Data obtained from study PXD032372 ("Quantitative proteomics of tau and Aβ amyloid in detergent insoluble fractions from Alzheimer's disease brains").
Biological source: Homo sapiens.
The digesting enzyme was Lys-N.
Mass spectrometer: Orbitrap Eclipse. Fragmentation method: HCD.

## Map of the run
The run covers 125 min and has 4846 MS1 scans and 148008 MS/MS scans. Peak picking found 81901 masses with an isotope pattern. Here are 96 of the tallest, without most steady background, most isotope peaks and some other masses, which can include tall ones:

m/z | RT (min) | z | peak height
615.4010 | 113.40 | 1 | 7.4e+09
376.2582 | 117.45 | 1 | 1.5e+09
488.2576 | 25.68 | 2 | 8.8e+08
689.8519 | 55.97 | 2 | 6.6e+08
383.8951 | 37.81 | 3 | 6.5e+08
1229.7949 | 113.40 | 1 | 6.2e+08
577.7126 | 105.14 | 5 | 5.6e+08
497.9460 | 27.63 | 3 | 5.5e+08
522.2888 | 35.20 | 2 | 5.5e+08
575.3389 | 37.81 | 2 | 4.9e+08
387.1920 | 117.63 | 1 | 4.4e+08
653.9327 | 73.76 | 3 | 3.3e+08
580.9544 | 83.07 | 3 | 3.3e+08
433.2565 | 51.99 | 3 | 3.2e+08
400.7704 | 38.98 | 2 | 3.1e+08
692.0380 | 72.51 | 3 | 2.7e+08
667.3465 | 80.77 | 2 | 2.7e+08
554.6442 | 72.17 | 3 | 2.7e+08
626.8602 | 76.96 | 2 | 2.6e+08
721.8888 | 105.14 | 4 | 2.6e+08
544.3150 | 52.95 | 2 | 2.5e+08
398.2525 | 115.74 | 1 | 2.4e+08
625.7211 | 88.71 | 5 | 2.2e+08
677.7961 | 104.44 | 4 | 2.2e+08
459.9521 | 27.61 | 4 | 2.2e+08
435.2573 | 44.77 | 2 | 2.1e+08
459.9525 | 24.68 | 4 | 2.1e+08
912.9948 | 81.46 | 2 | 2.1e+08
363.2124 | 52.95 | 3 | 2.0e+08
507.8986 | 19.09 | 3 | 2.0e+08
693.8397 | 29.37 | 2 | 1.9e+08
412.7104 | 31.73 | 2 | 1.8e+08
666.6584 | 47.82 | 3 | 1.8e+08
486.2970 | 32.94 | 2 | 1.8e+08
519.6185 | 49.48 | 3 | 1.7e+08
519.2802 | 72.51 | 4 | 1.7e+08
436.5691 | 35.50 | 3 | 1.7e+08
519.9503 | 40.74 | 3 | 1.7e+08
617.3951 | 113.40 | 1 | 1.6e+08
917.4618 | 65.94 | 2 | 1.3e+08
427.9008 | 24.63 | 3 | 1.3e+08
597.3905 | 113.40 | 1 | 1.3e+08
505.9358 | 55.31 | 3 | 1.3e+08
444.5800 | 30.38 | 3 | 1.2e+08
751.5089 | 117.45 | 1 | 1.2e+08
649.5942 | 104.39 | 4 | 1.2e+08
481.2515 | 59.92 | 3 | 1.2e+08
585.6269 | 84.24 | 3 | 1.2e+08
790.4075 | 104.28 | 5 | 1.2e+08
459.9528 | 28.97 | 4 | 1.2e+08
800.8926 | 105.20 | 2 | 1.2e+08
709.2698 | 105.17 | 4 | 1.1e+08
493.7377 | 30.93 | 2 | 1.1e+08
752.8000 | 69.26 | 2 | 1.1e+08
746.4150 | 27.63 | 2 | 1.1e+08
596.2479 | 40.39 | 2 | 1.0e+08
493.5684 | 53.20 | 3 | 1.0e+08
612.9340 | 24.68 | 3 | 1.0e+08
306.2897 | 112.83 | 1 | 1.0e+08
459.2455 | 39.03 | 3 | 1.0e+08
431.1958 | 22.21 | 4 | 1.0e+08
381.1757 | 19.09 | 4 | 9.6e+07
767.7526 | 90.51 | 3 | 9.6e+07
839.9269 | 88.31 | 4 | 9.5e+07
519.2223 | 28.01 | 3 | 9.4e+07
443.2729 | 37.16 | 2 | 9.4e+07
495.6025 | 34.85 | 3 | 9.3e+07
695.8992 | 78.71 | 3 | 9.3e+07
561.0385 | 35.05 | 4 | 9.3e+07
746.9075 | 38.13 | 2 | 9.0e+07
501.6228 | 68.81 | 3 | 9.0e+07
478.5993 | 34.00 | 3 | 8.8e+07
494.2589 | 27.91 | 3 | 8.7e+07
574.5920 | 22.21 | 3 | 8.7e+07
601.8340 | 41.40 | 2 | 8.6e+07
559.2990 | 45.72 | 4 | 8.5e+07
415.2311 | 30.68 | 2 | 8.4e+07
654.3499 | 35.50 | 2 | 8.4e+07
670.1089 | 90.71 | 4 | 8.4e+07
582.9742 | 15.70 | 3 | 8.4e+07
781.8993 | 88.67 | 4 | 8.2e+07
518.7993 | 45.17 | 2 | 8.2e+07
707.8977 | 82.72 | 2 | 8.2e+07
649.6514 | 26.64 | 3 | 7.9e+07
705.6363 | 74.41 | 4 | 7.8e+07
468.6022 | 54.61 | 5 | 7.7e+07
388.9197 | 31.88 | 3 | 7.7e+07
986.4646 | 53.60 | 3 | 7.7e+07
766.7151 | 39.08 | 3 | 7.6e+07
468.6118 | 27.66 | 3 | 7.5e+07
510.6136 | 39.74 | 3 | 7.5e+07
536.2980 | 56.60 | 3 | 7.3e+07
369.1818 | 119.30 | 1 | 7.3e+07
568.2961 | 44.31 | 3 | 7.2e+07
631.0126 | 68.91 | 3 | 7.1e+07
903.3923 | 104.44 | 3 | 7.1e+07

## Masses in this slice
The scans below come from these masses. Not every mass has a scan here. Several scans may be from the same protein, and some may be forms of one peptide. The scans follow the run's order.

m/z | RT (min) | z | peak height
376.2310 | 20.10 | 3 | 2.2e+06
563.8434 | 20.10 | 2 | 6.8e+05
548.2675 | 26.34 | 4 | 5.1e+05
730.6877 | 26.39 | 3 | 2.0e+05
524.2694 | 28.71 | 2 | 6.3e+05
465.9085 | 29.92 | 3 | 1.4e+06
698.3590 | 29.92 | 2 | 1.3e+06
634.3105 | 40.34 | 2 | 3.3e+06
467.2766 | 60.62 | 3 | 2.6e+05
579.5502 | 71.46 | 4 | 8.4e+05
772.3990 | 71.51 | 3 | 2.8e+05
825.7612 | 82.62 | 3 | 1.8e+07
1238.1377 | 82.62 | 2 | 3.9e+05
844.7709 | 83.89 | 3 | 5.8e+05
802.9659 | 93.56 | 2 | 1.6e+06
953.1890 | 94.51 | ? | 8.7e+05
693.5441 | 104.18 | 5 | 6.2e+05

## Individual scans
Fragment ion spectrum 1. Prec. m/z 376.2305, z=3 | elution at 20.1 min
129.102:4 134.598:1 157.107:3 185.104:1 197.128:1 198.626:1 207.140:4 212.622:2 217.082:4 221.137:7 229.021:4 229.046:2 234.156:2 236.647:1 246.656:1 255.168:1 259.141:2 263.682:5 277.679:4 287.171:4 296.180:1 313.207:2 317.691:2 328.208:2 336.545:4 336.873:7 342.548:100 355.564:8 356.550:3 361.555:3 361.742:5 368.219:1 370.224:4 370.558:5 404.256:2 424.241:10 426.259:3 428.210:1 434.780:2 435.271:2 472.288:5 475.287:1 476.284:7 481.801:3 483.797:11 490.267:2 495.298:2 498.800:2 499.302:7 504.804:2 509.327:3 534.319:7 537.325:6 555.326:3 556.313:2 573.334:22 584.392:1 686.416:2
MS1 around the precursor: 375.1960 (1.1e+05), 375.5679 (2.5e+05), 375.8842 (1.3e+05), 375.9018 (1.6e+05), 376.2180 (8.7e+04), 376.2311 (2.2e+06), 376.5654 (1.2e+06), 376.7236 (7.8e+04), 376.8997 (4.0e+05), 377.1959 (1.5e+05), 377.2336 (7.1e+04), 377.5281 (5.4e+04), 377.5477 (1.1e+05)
Putative peptide: RRQLPVTRT (very likely)
Protein: F-actin-capping protein subunit alpha-2 (CAPZA2, P47755) (or a close relative)
Fragment matches:
129.102 4 unassigned
134.598 1 unassigned
157.107 3 b2(2+)
185.104 1 unassigned
197.128 1 unassigned
198.626 1 unassigned
207.140 4 unassigned
212.622 2 b3-NH3(2+)
217.082 4 unassigned
221.137 7 b3(2+)
229.021 4 unassigned
229.046 2 unassigned
234.156 2 unassigned
236.647 1 unassigned
246.656 1 unassigned
255.168 1 unassigned
259.141 2 y2-NH3
263.682 5 unassigned
277.679 4 b4(2+)
287.171 4 y5(2+)
296.180 1 b2-NH3
313.207 2 b2
317.691 2 b5-NH3(2+)
328.208 2 unassigned
336.545 4 unassigned
336.873 7 unassigned
342.548 100 unassigned
355.564 8 unassigned
356.550 3 unassigned
361.555 3 unassigned
361.742 5 unassigned
368.219 1 unassigned
370.224 4 parent-H2O(3+)
370.558 5 parent-NH3(3+)
404.256 2 unassigned
424.241 10 b3-NH3
426.259 3 b7(2+)
428.210 1 unassigned
434.780 2 unassigned
435.271 2 unassigned
472.288 5 unassigned
475.287 1 unassigned
476.284 7 y4
481.801 3 unassigned
483.797 11 unassigned
490.267 2 unassigned
495.298 2 RQLP internal
498.800 2 unassigned
499.302 7 unassigned
504.804 2 unassigned
509.327 3 unassigned
534.319 7 unassigned
537.325 6 b4-NH3
555.326 3 y5-H2O
556.313 2 y5-NH3
573.334 22 y5
584.392 1 unassigned
686.416 2 y6

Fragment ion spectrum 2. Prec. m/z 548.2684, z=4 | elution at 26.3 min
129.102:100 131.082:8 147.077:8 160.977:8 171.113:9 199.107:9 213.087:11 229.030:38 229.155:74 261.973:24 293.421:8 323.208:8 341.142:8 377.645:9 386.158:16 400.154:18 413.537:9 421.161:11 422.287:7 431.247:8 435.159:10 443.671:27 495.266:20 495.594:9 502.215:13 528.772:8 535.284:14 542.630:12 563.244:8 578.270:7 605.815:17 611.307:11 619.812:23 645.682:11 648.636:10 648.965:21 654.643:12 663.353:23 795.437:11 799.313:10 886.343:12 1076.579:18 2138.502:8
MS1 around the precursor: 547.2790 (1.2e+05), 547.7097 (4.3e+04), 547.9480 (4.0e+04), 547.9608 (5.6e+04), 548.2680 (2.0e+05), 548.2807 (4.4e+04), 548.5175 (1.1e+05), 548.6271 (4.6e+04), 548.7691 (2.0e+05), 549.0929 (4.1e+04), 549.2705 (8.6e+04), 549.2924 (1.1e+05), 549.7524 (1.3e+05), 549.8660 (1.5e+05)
Putative peptide: KEEDC(cam)HSPTSKPPKPDQPL (toss-up)
Protein: Eukaryotic translation initiation factor 4B (EIF4B, P23588), if the peptide is right
Fragment matches:
129.102 100 unassigned
131.082 8 unassigned
147.077 8 unassigned
160.977 8 unassigned
171.113 9 unassigned
199.107 9 unassigned
213.087 11 unassigned
229.030 38 unassigned
229.155 74 y2
261.973 24 unassigned
293.421 8 unassigned
323.208 8 KPP internal
341.142 8 unassigned
377.645 9 unassigned
386.158 16 unassigned
400.154 18 b6(2+)
413.537 9 unassigned
421.161 11 unassigned
422.287 7 unassigned
431.247 8 unassigned
435.159 10 b7-NH3(2+)
443.671 27 b7(2+)
495.266 20 unassigned
495.594 9 unassigned
502.215 13 b4
528.772 8 unassigned
535.284 14 PPKPD internal
542.630 12 unassigned
563.244 8 unassigned
578.270 7 unassigned
605.815 17 unassigned
611.307 11 unassigned
619.812 23 unassigned
645.682 11 unassigned
648.636 10 unassigned
648.965 21 unassigned
654.643 12 b17(3+)
663.353 23 unassigned
795.437 11 unassigned
799.313 10 b6
886.343 12 b7
1076.579 18 unassigned
2138.502 8 unassigned

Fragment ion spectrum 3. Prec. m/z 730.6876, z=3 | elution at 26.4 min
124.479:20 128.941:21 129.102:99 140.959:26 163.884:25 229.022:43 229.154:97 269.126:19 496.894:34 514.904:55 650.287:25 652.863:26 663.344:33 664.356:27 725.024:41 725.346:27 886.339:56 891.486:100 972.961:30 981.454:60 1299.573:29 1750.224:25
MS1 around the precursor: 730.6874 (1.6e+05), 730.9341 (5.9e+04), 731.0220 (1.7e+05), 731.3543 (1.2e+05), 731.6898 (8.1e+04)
Putative peptide: KEEDC(cam)HSPTSKPPKPDQPL (toss-up)
Protein: Eukaryotic translation initiation factor 4B (EIF4B, P23588), if the peptide is right
Fragment matches:
124.479 20 unassigned
128.941 21 unassigned
129.102 99 unassigned
140.959 26 unassigned
163.884 25 unassigned
229.022 43 unassigned
229.154 97 y2
269.126 19 unassigned
496.894 34 unassigned
514.904 55 unassigned
650.287 25 b11(2+)
652.863 26 y12(2+)
663.344 33 PPKPDQ internal
664.356 27 unassigned
725.024 41 parent-NH3(3+)
725.346 27 unassigned
886.339 56 b7
891.486 100 y8
972.961 30 unassigned
981.454 60 b17(2+)
1299.573 29 b11
1750.224 25 unassigned

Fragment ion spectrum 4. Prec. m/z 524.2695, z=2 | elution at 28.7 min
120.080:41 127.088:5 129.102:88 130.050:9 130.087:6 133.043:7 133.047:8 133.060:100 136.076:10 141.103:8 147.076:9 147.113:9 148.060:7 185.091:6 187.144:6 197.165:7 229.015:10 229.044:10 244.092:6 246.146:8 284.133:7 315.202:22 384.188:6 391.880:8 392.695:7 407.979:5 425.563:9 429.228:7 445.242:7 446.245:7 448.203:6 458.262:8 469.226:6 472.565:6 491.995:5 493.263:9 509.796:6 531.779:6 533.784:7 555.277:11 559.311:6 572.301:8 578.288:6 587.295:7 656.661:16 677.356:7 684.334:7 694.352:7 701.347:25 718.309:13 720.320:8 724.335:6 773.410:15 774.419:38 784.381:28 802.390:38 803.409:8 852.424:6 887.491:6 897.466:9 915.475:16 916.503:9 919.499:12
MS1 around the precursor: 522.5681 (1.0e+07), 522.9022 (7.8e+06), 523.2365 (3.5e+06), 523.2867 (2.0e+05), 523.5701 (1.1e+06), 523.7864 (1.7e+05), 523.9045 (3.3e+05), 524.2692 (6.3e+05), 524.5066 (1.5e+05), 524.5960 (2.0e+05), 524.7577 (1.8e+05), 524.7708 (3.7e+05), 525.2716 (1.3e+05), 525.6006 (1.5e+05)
Putative peptide: KSLENETLN (near certain)
Protein: Eukaryotic translation initiation factor 4B (EIF4B, P23588)
Fragment matches:
120.080 41 unassigned
127.088 5 unassigned
129.102 88 unassigned
130.050 9 unassigned
130.087 6 unassigned
133.043 7 unassigned
133.047 8 unassigned
133.060 100 y1
136.076 10 unassigned
141.103 8 unassigned
147.076 9 unassigned
147.113 9 unassigned
148.060 7 unassigned
185.091 6 unassigned
187.144 6 unassigned
197.165 7 unassigned
229.015 10 unassigned
229.044 10 unassigned
244.092 6 unassigned
246.146 8 y2
284.133 7 unassigned
315.202 22 unassigned
384.188 6 unassigned
391.880 8 unassigned
392.695 7 b7-H2O(2+)
407.979 5 unassigned
425.563 9 unassigned
429.228 7 unassigned
445.242 7 unassigned
446.245 7 unassigned
448.203 6 unassigned
458.262 8 b4
469.226 6 unassigned
472.565 6 unassigned
491.995 5 unassigned
493.263 9 unassigned
509.796 6 unassigned
531.779 6 unassigned
533.784 7 unassigned
555.277 11 b5-NH3
559.311 6 unassigned
572.301 8 b5
578.288 6 unassigned
587.295 7 unassigned
656.661 16 unassigned
677.356 7 unassigned
684.334 7 unassigned
694.352 7 unassigned
701.347 25 b6
718.309 13 unassigned
720.320 8 unassigned
724.335 6 unassigned
773.410 15 unassigned
774.419 38 unassigned
784.381 28 b7-H2O
802.390 38 b7
803.409 8 unassigned
852.424 6 unassigned
887.491 6 unassigned
897.466 9 b8-H2O
915.475 16 b8
916.503 9 unassigned
919.499 12 unassigned

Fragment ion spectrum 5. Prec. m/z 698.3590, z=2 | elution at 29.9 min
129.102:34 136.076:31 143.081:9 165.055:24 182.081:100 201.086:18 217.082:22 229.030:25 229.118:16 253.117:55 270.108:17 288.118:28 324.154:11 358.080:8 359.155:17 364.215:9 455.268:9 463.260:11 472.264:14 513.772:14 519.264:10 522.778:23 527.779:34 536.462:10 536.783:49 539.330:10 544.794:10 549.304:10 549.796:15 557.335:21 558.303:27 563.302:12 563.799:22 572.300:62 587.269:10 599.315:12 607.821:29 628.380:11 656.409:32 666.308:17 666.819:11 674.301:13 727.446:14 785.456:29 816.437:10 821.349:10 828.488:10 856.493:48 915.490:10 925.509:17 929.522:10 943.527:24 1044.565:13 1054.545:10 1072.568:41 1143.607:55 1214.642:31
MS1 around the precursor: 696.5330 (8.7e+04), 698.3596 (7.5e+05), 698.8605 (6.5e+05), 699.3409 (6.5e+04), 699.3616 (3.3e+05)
Putative peptide: KKNSVVEASEAAY (near certain)
Protein: 14-3-3 protein eta (YWHAH, Q04917)
Fragment matches:
129.102 34 unassigned
136.076 31 imm Y
143.081 9 AA internal
165.055 24 unassigned
182.081 100 y1
201.086 18 EA internal
217.082 22 SE internal
229.030 25 unassigned
229.118 16 VE internal
253.117 55 y2
270.108 17 EAS-H2O internal
288.118 28 EAS internal
324.154 11 y3
358.080 8 unassigned
359.155 17 ASEA internal
364.215 9 unassigned
455.268 9 unassigned
463.260 11 b9-H2O(2+)
472.264 14 b9(2+)
513.772 14 unassigned
519.264 10 unassigned
522.778 23 unassigned
527.779 34 b10-H2O(2+)
536.462 10 unassigned
536.783 49 b10(2+)
539.330 10 b5-H2O
544.794 10 unassigned
549.304 10 unassigned
549.796 15 unassigned
557.335 21 b5
558.303 27 unassigned
563.302 12 b11-H2O(2+)
563.799 22 b11-NH3(2+)
572.300 62 b11(2+)
587.269 10 unassigned
599.315 12 b12-NH3(2+)
607.821 29 b12(2+)
628.380 11 unassigned
656.409 32 b6
666.308 17 unassigned
666.819 11 unassigned
674.301 13 unassigned
727.446 14 unassigned
785.456 29 b7
816.437 10 unassigned
821.349 10 unassigned
828.488 10 a8
856.493 48 b8
915.490 10 unassigned
925.509 17 b9-H2O
929.522 10 unassigned
943.527 24 b9
1044.565 13 a10
1054.545 10 b10-H2O
1072.568 41 b10
1143.607 55 b11
1214.642 31 b12

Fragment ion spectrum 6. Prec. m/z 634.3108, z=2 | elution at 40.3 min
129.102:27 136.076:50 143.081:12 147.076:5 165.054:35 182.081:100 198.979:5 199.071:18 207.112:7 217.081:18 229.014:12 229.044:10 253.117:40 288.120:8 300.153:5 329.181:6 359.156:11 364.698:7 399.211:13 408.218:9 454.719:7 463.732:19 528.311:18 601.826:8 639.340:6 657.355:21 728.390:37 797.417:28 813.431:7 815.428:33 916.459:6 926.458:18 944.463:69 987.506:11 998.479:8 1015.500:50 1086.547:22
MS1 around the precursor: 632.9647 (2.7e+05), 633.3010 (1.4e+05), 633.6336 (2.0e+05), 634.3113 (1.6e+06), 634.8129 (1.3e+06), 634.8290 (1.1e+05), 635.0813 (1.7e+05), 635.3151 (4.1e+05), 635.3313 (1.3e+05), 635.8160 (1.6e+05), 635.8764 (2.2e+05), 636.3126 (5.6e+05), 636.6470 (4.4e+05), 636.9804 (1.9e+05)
Against scan 5, this peptide measures about 128.10 Da lighter. The peaks in common include that scan's y1 and y2. Shifted by that mass, divided by the ion's charge: scan 5's b6 to 528.311 (b5 here), b7 to 657.355 (b6 here), b8 to 728.390 (b7 here), b9 to 815.428 (b8 here), b9(2+) to 408.218 (b8(2+) here).
Putative peptide: KNSVVEASEAAY (near certain)
Protein: 14-3-3 protein eta (YWHAH, Q04917)
Fragment matches:
129.102 27 unassigned
136.076 50 imm Y
143.081 12 AA internal
147.076 5 unassigned
165.054 35 unassigned
182.081 100 y1
198.979 5 unassigned
199.071 18 SE-H2O internal
207.112 7 unassigned
217.081 18 SE internal
229.014 12 unassigned
229.044 10 unassigned
253.117 40 y2
288.120 8 EAS internal
300.153 5 VEA internal
329.181 6 b6(2+)
359.156 11 ASEA internal
364.698 7 b7(2+)
399.211 13 b8-H2O(2+)
408.218 9 b8(2+)
454.719 7 unassigned
463.732 19 b9-H2O(2+)
528.311 18 b5
601.826 8 unassigned
639.340 6 b6-H2O
657.355 21 b6
728.390 37 b7
797.417 28 b8-H2O
813.431 7 unassigned
815.428 33 b8
916.459 6 unassigned
926.458 18 b9-H2O
944.463 69 b9
987.506 11 a10
998.479 8 b10-NH3
1015.500 50 b10
1086.547 22 b11

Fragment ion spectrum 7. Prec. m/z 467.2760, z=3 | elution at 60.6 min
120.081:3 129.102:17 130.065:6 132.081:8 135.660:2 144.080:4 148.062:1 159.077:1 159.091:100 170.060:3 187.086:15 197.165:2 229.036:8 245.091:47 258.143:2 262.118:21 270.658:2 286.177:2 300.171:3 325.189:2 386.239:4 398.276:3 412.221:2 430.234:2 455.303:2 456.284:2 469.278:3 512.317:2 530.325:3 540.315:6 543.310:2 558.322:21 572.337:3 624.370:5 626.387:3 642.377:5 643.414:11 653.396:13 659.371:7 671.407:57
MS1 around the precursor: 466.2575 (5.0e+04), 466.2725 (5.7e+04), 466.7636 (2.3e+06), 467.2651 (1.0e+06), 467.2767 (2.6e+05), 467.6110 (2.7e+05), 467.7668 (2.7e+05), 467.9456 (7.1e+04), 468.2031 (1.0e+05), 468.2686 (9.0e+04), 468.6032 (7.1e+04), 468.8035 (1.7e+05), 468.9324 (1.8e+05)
Putative peptide: KKEELTLVNNVL (long shot)
Protein: Protein PHTF2 (PHTF2, Q8N3S3), if the peptide is right
Fragment matches:
120.081 3 unassigned
129.102 17 b2(2+)
130.065 6 unassigned
132.081 8 unassigned
135.660 2 unassigned
144.080 4 unassigned
148.062 1 unassigned
159.077 1 unassigned
159.091 100 unassigned
170.060 3 unassigned
187.086 15 unassigned
197.165 2 unassigned
229.036 8 unassigned
245.091 47 unassigned
258.143 2 b4(2+)
262.118 21 unassigned
270.658 2 unassigned
286.177 2 unassigned
300.171 3 unassigned
325.189 2 unassigned
386.239 4 b3
398.276 3 unassigned
412.221 2 unassigned
430.234 2 unassigned
455.303 2 unassigned
456.284 2 unassigned
469.278 3 unassigned
512.317 2 unassigned
530.325 3 unassigned
540.315 6 unassigned
543.310 2 unassigned
558.322 21 y5
572.337 3 unassigned
624.370 5 unassigned
626.387 3 unassigned
642.377 5 unassigned
643.414 11 unassigned
653.396 13 unassigned
659.371 7 unassigned
671.407 57 y6

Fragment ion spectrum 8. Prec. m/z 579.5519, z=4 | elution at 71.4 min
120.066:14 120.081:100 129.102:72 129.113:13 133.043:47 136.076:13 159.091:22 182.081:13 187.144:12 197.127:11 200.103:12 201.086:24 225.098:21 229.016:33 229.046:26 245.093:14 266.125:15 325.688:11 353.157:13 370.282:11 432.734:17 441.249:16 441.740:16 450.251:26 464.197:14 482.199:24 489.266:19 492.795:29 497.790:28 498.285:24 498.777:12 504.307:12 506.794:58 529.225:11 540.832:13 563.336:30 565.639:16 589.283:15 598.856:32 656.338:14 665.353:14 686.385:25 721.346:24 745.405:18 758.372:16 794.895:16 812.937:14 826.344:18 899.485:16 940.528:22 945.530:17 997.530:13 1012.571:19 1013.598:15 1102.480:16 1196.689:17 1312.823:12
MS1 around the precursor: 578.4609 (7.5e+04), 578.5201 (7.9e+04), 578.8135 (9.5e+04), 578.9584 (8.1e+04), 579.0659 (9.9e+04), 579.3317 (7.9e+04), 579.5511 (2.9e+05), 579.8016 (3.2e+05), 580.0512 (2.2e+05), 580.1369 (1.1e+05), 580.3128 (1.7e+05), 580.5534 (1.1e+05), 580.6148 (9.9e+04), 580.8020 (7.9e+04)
Putative peptide: KKIDGQQTIIAC(cam)IESHQFQA (very likely)
Protein: F-actin-capping protein subunit alpha-2 (CAPZA2, P47755)
Fragment matches:
120.066 14 unassigned
120.081 100 imm F
129.102 72 b2(2+)
129.113 13 unassigned
133.043 47 imm C(cam)
136.076 13 unassigned
159.091 22 unassigned
182.081 13 unassigned
187.144 12 unassigned
197.127 11 unassigned
200.103 12 y2-H2O
201.086 24 y2-NH3
225.098 21 SH internal
229.016 33 unassigned
229.046 26 unassigned
245.093 14 unassigned
266.125 15 HQ internal
325.688 11 unassigned
353.157 13 SHQ internal
370.282 11 b3
432.734 17 unassigned
441.249 16 b8-H2O(2+)
441.740 16 b8-NH3(2+)
450.251 26 b8(2+)
464.197 14 unassigned
482.199 24 ESHQ internal
489.266 19 unassigned
492.795 29 unassigned
497.790 28 b9-H2O(2+)
498.285 24 b9-NH3(2+)
498.777 12 unassigned
504.307 12 unassigned
506.794 58 b9(2+)
529.225 11 unassigned
540.832 13 unassigned
563.336 30 b10(2+)
565.639 16 unassigned
589.283 15 unassigned
598.856 32 b11(2+)
656.338 14 unassigned
665.353 14 unassigned
686.385 25 unassigned
721.346 24 unassigned
745.405 18 unassigned
758.372 16 unassigned
794.895 16 unassigned
812.937 14 unassigned
826.344 18 unassigned
899.485 16 b8
940.528 22 unassigned
945.530 17 unassigned
997.530 13 unassigned
1012.571 19 b9
1013.598 15 unassigned
1102.480 16 y9-NH3
1196.689 17 b11
1312.823 12 unassigned

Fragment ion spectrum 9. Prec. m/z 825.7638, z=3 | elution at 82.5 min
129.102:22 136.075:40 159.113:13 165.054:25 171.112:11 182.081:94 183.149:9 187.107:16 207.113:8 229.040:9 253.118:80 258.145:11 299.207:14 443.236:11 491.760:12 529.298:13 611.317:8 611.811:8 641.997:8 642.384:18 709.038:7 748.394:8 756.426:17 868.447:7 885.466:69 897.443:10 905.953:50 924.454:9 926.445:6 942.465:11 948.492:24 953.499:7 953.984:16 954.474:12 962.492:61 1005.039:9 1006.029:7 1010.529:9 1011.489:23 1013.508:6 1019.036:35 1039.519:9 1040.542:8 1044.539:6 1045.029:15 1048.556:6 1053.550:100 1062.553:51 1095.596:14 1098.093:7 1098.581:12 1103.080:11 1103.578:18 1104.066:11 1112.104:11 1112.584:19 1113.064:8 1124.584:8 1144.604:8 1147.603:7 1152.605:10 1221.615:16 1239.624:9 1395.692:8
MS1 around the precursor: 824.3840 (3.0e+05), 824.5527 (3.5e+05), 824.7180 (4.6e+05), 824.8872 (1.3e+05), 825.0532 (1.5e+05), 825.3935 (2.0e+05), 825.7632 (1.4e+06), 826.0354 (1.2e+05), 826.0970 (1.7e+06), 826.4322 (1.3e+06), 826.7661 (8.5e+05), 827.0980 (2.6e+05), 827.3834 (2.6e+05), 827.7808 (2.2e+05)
Putative peptide: KAVTELNEPLSNEDRNLLSVAY (near certain)
Protein: 14-3-3 protein eta (YWHAH, Q04917)
Fragment matches:
129.102 22 unassigned
136.075 40 imm Y
159.113 13 SV-CO internal
165.054 25 unassigned
171.112 11 AV internal
182.081 94 y1
183.149 9 unassigned
187.107 16 SV internal
207.113 8 unassigned
229.040 9 unassigned
253.118 80 y2
258.145 11 SVA internal
299.207 14 b3
443.236 11 b8(2+)
491.760 12 b9(2+)
529.298 13 b5
611.317 8 unassigned
611.811 8 unassigned
641.997 8 unassigned
642.384 18 b6
709.038 7 unassigned
748.394 8 unassigned
756.426 17 b7
868.447 7 b8-NH3
885.466 69 b8
897.443 10 b16-NH3(2+)
905.953 50 b16(2+)
924.454 9 unassigned
926.445 6 unassigned
942.465 11 unassigned
948.492 24 unassigned
953.499 7 unassigned
953.984 16 b17-NH3(2+)
954.474 12 unassigned
962.492 61 b17(2+)
1005.039 9 unassigned
1006.029 7 unassigned
1010.529 9 b18-NH3(2+)
1011.489 23 unassigned
1013.508 6 unassigned
1019.036 35 b18(2+)
1039.519 9 unassigned
1040.542 8 unassigned
1044.539 6 unassigned
1045.029 15 unassigned
1048.556 6 unassigned
1053.550 100 b19-H2O(2+)
1062.553 51 b19(2+)
1095.596 14 b10
1098.093 7 unassigned
1098.581 12 unassigned
1103.080 11 b20-H2O(2+)
1103.578 18 b20-NH3(2+)
1104.066 11 unassigned
1112.104 11 unassigned
1112.584 19 unassigned
1113.064 8 unassigned
1124.584 8 unassigned
1144.604 8 unassigned
1147.603 7 b21(2+)
1152.605 10 unassigned
1221.615 16 unassigned
1239.624 9 unassigned
1395.692 8 unassigned

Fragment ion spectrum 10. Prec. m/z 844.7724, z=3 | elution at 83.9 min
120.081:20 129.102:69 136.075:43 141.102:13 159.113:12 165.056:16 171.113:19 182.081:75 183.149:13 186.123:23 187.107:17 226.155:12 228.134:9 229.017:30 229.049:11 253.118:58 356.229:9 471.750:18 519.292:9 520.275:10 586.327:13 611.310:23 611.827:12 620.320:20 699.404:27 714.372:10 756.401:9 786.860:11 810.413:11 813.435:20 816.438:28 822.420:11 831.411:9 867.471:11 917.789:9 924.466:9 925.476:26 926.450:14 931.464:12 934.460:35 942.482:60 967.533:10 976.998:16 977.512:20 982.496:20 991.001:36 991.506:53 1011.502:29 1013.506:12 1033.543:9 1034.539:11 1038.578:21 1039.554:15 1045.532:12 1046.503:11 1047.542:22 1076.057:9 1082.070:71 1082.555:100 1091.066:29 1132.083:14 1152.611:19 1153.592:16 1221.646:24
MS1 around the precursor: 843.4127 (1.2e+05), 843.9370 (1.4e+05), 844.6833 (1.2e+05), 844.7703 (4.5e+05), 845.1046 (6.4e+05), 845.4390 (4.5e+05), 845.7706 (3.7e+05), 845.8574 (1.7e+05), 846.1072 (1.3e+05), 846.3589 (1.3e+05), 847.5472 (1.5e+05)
Compared with scan 9, this peptide measures about 57.03 Da heavier. Shared peaks include that scan's y1 and y2. Shifted by that mass: that scan's b3 to 356.229, b5 to 586.327, b6 to 699.404, b7 to 813.435, b8 to 942.482.
Putative peptide: K(cam)AVTELNEPLSNEDRNLLSVAY (toss-up); else (cam)-KAVTELNEPLSNEDRNLLSVAY (long shot); else KAVTE(cam)LNEPLSNEDRNLLSVAY (long shot)
These differ only in where the modification sits.
Protein: 14-3-3 protein eta (YWHAH, Q04917), if the peptide is right
Fragment matches for the first candidate:
120.081 20 b2-H2O(2+)
129.102 69 unassigned
136.075 43 imm Y
141.102 13 unassigned
159.113 12 SV-CO internal
165.056 16 unassigned
171.113 19 AV internal
182.081 75 y1
183.149 13 unassigned
186.123 23 unassigned
187.107 17 SV internal
226.155 12 unassigned
228.134 9 LN internal
229.017 30 unassigned
229.049 11 unassigned
253.118 58 y2
356.229 9 b3
471.750 18 b8(2+)
519.292 9 unassigned
520.275 10 b9(2+)
586.327 13 b5
611.310 23 unassigned
611.827 12 b11-NH3(2+)
620.320 20 unassigned
699.404 27 b6
714.372 10 unassigned
756.401 9 unassigned
786.860 11 unassigned
810.413 11 unassigned
813.435 20 b7
816.438 28 unassigned
822.420 11 unassigned
831.411 9 unassigned
867.471 11 unassigned
917.789 9 unassigned
924.466 9 b8-H2O
925.476 26 b8-NH3
926.450 14 unassigned
931.464 12 unassigned
934.460 35 b16(2+)
942.482 60 b8
967.533 10 unassigned
976.998 16 unassigned
977.512 20 unassigned
982.496 20 b17-NH3(2+)
991.001 36 b17(2+)
991.506 53 b17(2+)+i
1011.502 29 unassigned
1013.506 12 unassigned
1033.543 9 y9-NH3
1034.539 11 y9-NH3+i
1038.578 21 unassigned
1039.554 15 b9
1045.532 12 unassigned
1046.503 11 unassigned
1047.542 22 b18(2+)
1076.057 9 unassigned
1082.070 71 b19-H2O(2+)
1082.555 100 b19-NH3(2+)
1091.066 29 b19(2+)
1132.083 14 b20-NH3(2+)
1152.611 19 b10
1153.592 16 unassigned
1221.646 24 b11-H2O

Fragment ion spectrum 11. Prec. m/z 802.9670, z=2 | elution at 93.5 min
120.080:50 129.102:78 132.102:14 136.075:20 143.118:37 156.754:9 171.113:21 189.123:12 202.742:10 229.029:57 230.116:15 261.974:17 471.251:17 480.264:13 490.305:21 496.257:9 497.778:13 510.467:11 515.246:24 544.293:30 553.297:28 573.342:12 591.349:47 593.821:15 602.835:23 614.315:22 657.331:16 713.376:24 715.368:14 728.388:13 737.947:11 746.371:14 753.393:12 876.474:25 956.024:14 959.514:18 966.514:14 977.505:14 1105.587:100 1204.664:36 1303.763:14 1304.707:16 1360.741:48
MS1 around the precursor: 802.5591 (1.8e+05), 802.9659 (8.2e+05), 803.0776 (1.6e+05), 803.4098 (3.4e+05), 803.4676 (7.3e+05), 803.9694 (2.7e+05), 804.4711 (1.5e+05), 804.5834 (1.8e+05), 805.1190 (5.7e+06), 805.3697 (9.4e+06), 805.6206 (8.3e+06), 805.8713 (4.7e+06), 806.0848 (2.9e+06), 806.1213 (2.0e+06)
Putative peptide: KFTITPSTTQVVGIL (near certain)
Protein: F-actin-capping protein subunit alpha-2 (CAPZA2, P47755)
Fragment matches:
120.080 50 imm F
129.102 78 unassigned
132.102 14 y1
136.075 20 unassigned
143.118 37 GI-CO internal
156.754 9 unassigned
171.113 21 GI internal
189.123 12 unassigned
202.742 10 unassigned
229.029 57 unassigned
230.116 15 unassigned
261.974 17 unassigned
471.251 17 unassigned
480.264 13 b9-H2O(2+)
490.305 21 b4
496.257 9 unassigned
497.778 13 unassigned
510.467 11 unassigned
515.246 24 PSTTQ internal
544.293 30 b10-H2O(2+)
553.297 28 b10(2+)
573.342 12 b5-H2O
591.349 47 b5
593.821 15 b11-H2O(2+)
602.835 23 b11(2+)
614.315 22 PSTTQV internal
657.331 16 unassigned
713.376 24 unassigned
715.368 14 unassigned
728.388 13 unassigned
737.947 11 unassigned
746.371 14 unassigned
753.393 12 unassigned
876.474 25 b8
956.024 14 unassigned
959.514 18 b9-H2O
966.514 14 unassigned
977.505 14 unassigned
1105.587 100 b10
1204.664 36 b11
1303.763 14 unassigned
1304.707 16 unassigned
1360.741 48 b13

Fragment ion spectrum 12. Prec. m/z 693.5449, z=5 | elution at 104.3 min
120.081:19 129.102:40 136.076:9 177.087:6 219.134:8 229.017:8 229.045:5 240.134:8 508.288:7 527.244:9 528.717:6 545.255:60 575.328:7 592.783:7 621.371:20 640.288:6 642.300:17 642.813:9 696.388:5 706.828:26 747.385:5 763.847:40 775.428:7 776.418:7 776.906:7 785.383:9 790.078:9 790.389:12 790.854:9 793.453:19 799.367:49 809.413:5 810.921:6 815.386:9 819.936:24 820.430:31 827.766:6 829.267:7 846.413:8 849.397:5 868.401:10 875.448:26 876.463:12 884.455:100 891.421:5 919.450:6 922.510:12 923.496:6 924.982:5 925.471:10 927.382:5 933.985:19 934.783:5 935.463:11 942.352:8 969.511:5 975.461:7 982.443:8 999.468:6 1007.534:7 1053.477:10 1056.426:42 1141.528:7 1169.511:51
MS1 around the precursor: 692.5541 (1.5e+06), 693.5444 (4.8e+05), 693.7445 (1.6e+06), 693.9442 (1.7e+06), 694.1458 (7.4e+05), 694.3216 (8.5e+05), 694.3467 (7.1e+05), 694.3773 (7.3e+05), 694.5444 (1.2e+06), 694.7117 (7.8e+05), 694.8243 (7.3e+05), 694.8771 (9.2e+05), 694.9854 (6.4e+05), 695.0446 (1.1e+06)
Putative peptide: KEATDPRPC(cam)EVENAVESWRTSVETALRAYV (very likely)
Protein: F-actin-capping protein subunit alpha-2 (CAPZA2, P47755)
Fragment matches:
120.081 19 unassigned
129.102 40 unassigned
136.076 9 imm Y
177.087 6 unassigned
219.134 8 unassigned
229.017 8 unassigned
229.045 5 unassigned
240.134 8 b2-H2O
508.288 7 y4
527.244 9 b5-H2O
528.717 6 unassigned
545.255 60 b5
575.328 7 unassigned
592.783 7 b10(2+)
621.371 20 y5
640.288 6 PRPC(cam)E internal
642.300 17 b6
642.813 9 unassigned
696.388 5 unassigned
706.828 26 b12(2+)
747.385 5 unassigned
763.847 40 b13(2+)
775.428 7 unassigned
776.418 7 y13(2+)
776.906 7 unassigned
785.383 9 unassigned
790.078 9 unassigned
790.389 12 unassigned
790.854 9 b14-NH3(2+)
793.453 19 y7
799.367 49 b14(2+)
809.413 5 unassigned
810.921 6 y14-H2O(2+)
815.386 9 unassigned
819.936 24 y14(2+)
820.430 31 unassigned
827.766 6 unassigned
829.267 7 unassigned
846.413 8 unassigned
849.397 5 unassigned
868.401 10 unassigned
875.448 26 y15-H2O(2+)
876.463 12 unassigned
884.455 100 y15(2+)
891.421 5 unassigned
919.450 6 unassigned
922.510 12 y8
923.496 6 unassigned
924.982 5 y16-H2O(2+)
925.471 10 y16-NH3(2+)
927.382 5 unassigned
933.985 19 y16(2+)
934.783 5 unassigned
935.463 11 unassigned
942.352 8 unassigned
969.511 5 y17(2+)
975.461 7 unassigned
982.443 8 unassigned
999.468 6 unassigned
1007.534 7 unassigned
1053.477 10 unassigned
1056.426 42 unassigned
1141.528 7 unassigned
1169.511 51 unassigned

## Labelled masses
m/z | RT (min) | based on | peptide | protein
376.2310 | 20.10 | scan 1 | RRQLPVTRT | CAPZA2 (or a close relative)
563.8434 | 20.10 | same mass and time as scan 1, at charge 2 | RRQLPVTRT | CAPZA2 (or a close relative)
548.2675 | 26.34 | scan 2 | KEEDC(cam)HSPTSKPPKPDQPL (uncertain) | EIF4B, if the peptide is right
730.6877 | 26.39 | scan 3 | KEEDC(cam)HSPTSKPPKPDQPL (uncertain) | EIF4B, if the peptide is right
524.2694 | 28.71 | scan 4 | KSLENETLN | EIF4B
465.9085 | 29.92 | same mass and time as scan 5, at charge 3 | KKNSVVEASEAAY | YWHAH
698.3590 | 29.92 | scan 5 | KKNSVVEASEAAY | YWHAH
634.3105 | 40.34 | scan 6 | KNSVVEASEAAY | YWHAH
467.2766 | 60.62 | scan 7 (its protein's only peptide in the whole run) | KKEELTLVNNVL (only a guess) | PHTF2, if the peptide is right (rests on one peptide)
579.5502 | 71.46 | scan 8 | KKIDGQQTIIAC(cam)IESHQFQA | CAPZA2
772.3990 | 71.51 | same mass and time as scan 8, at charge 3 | KKIDGQQTIIAC(cam)IESHQFQA | CAPZA2
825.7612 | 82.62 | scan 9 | KAVTELNEPLSNEDRNLLSVAY | YWHAH
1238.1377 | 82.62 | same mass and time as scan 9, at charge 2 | KAVTELNEPLSNEDRNLLSVAY | YWHAH
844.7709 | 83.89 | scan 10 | K(cam)AVTELNEPLSNEDRNLLSVAY (uncertain) | YWHAH, if the peptide is right
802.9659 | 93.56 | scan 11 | KFTITPSTTQVVGIL | CAPZA2
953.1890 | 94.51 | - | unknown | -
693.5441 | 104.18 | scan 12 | KEATDPRPC(cam)EVENAVESWRTSVETALRAYV | CAPZA2

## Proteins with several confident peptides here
- Scans 1, 8, 11 and 12: 4 peptides of F-actin-capping protein subunit alpha-2 (CAPZA2, P47755). These scans cover residues 103-132, 146-165, 178-192 and 259-267 of its 286 residues. 1 of the peptides could also come from a close relative.
- Scans 5, 6 and 9: 3 peptides of 14-3-3 protein eta (YWHAH, Q04917). These scans cover residues 28-49 and 142-154 of its 246 residues. Scan 10 may belong here too.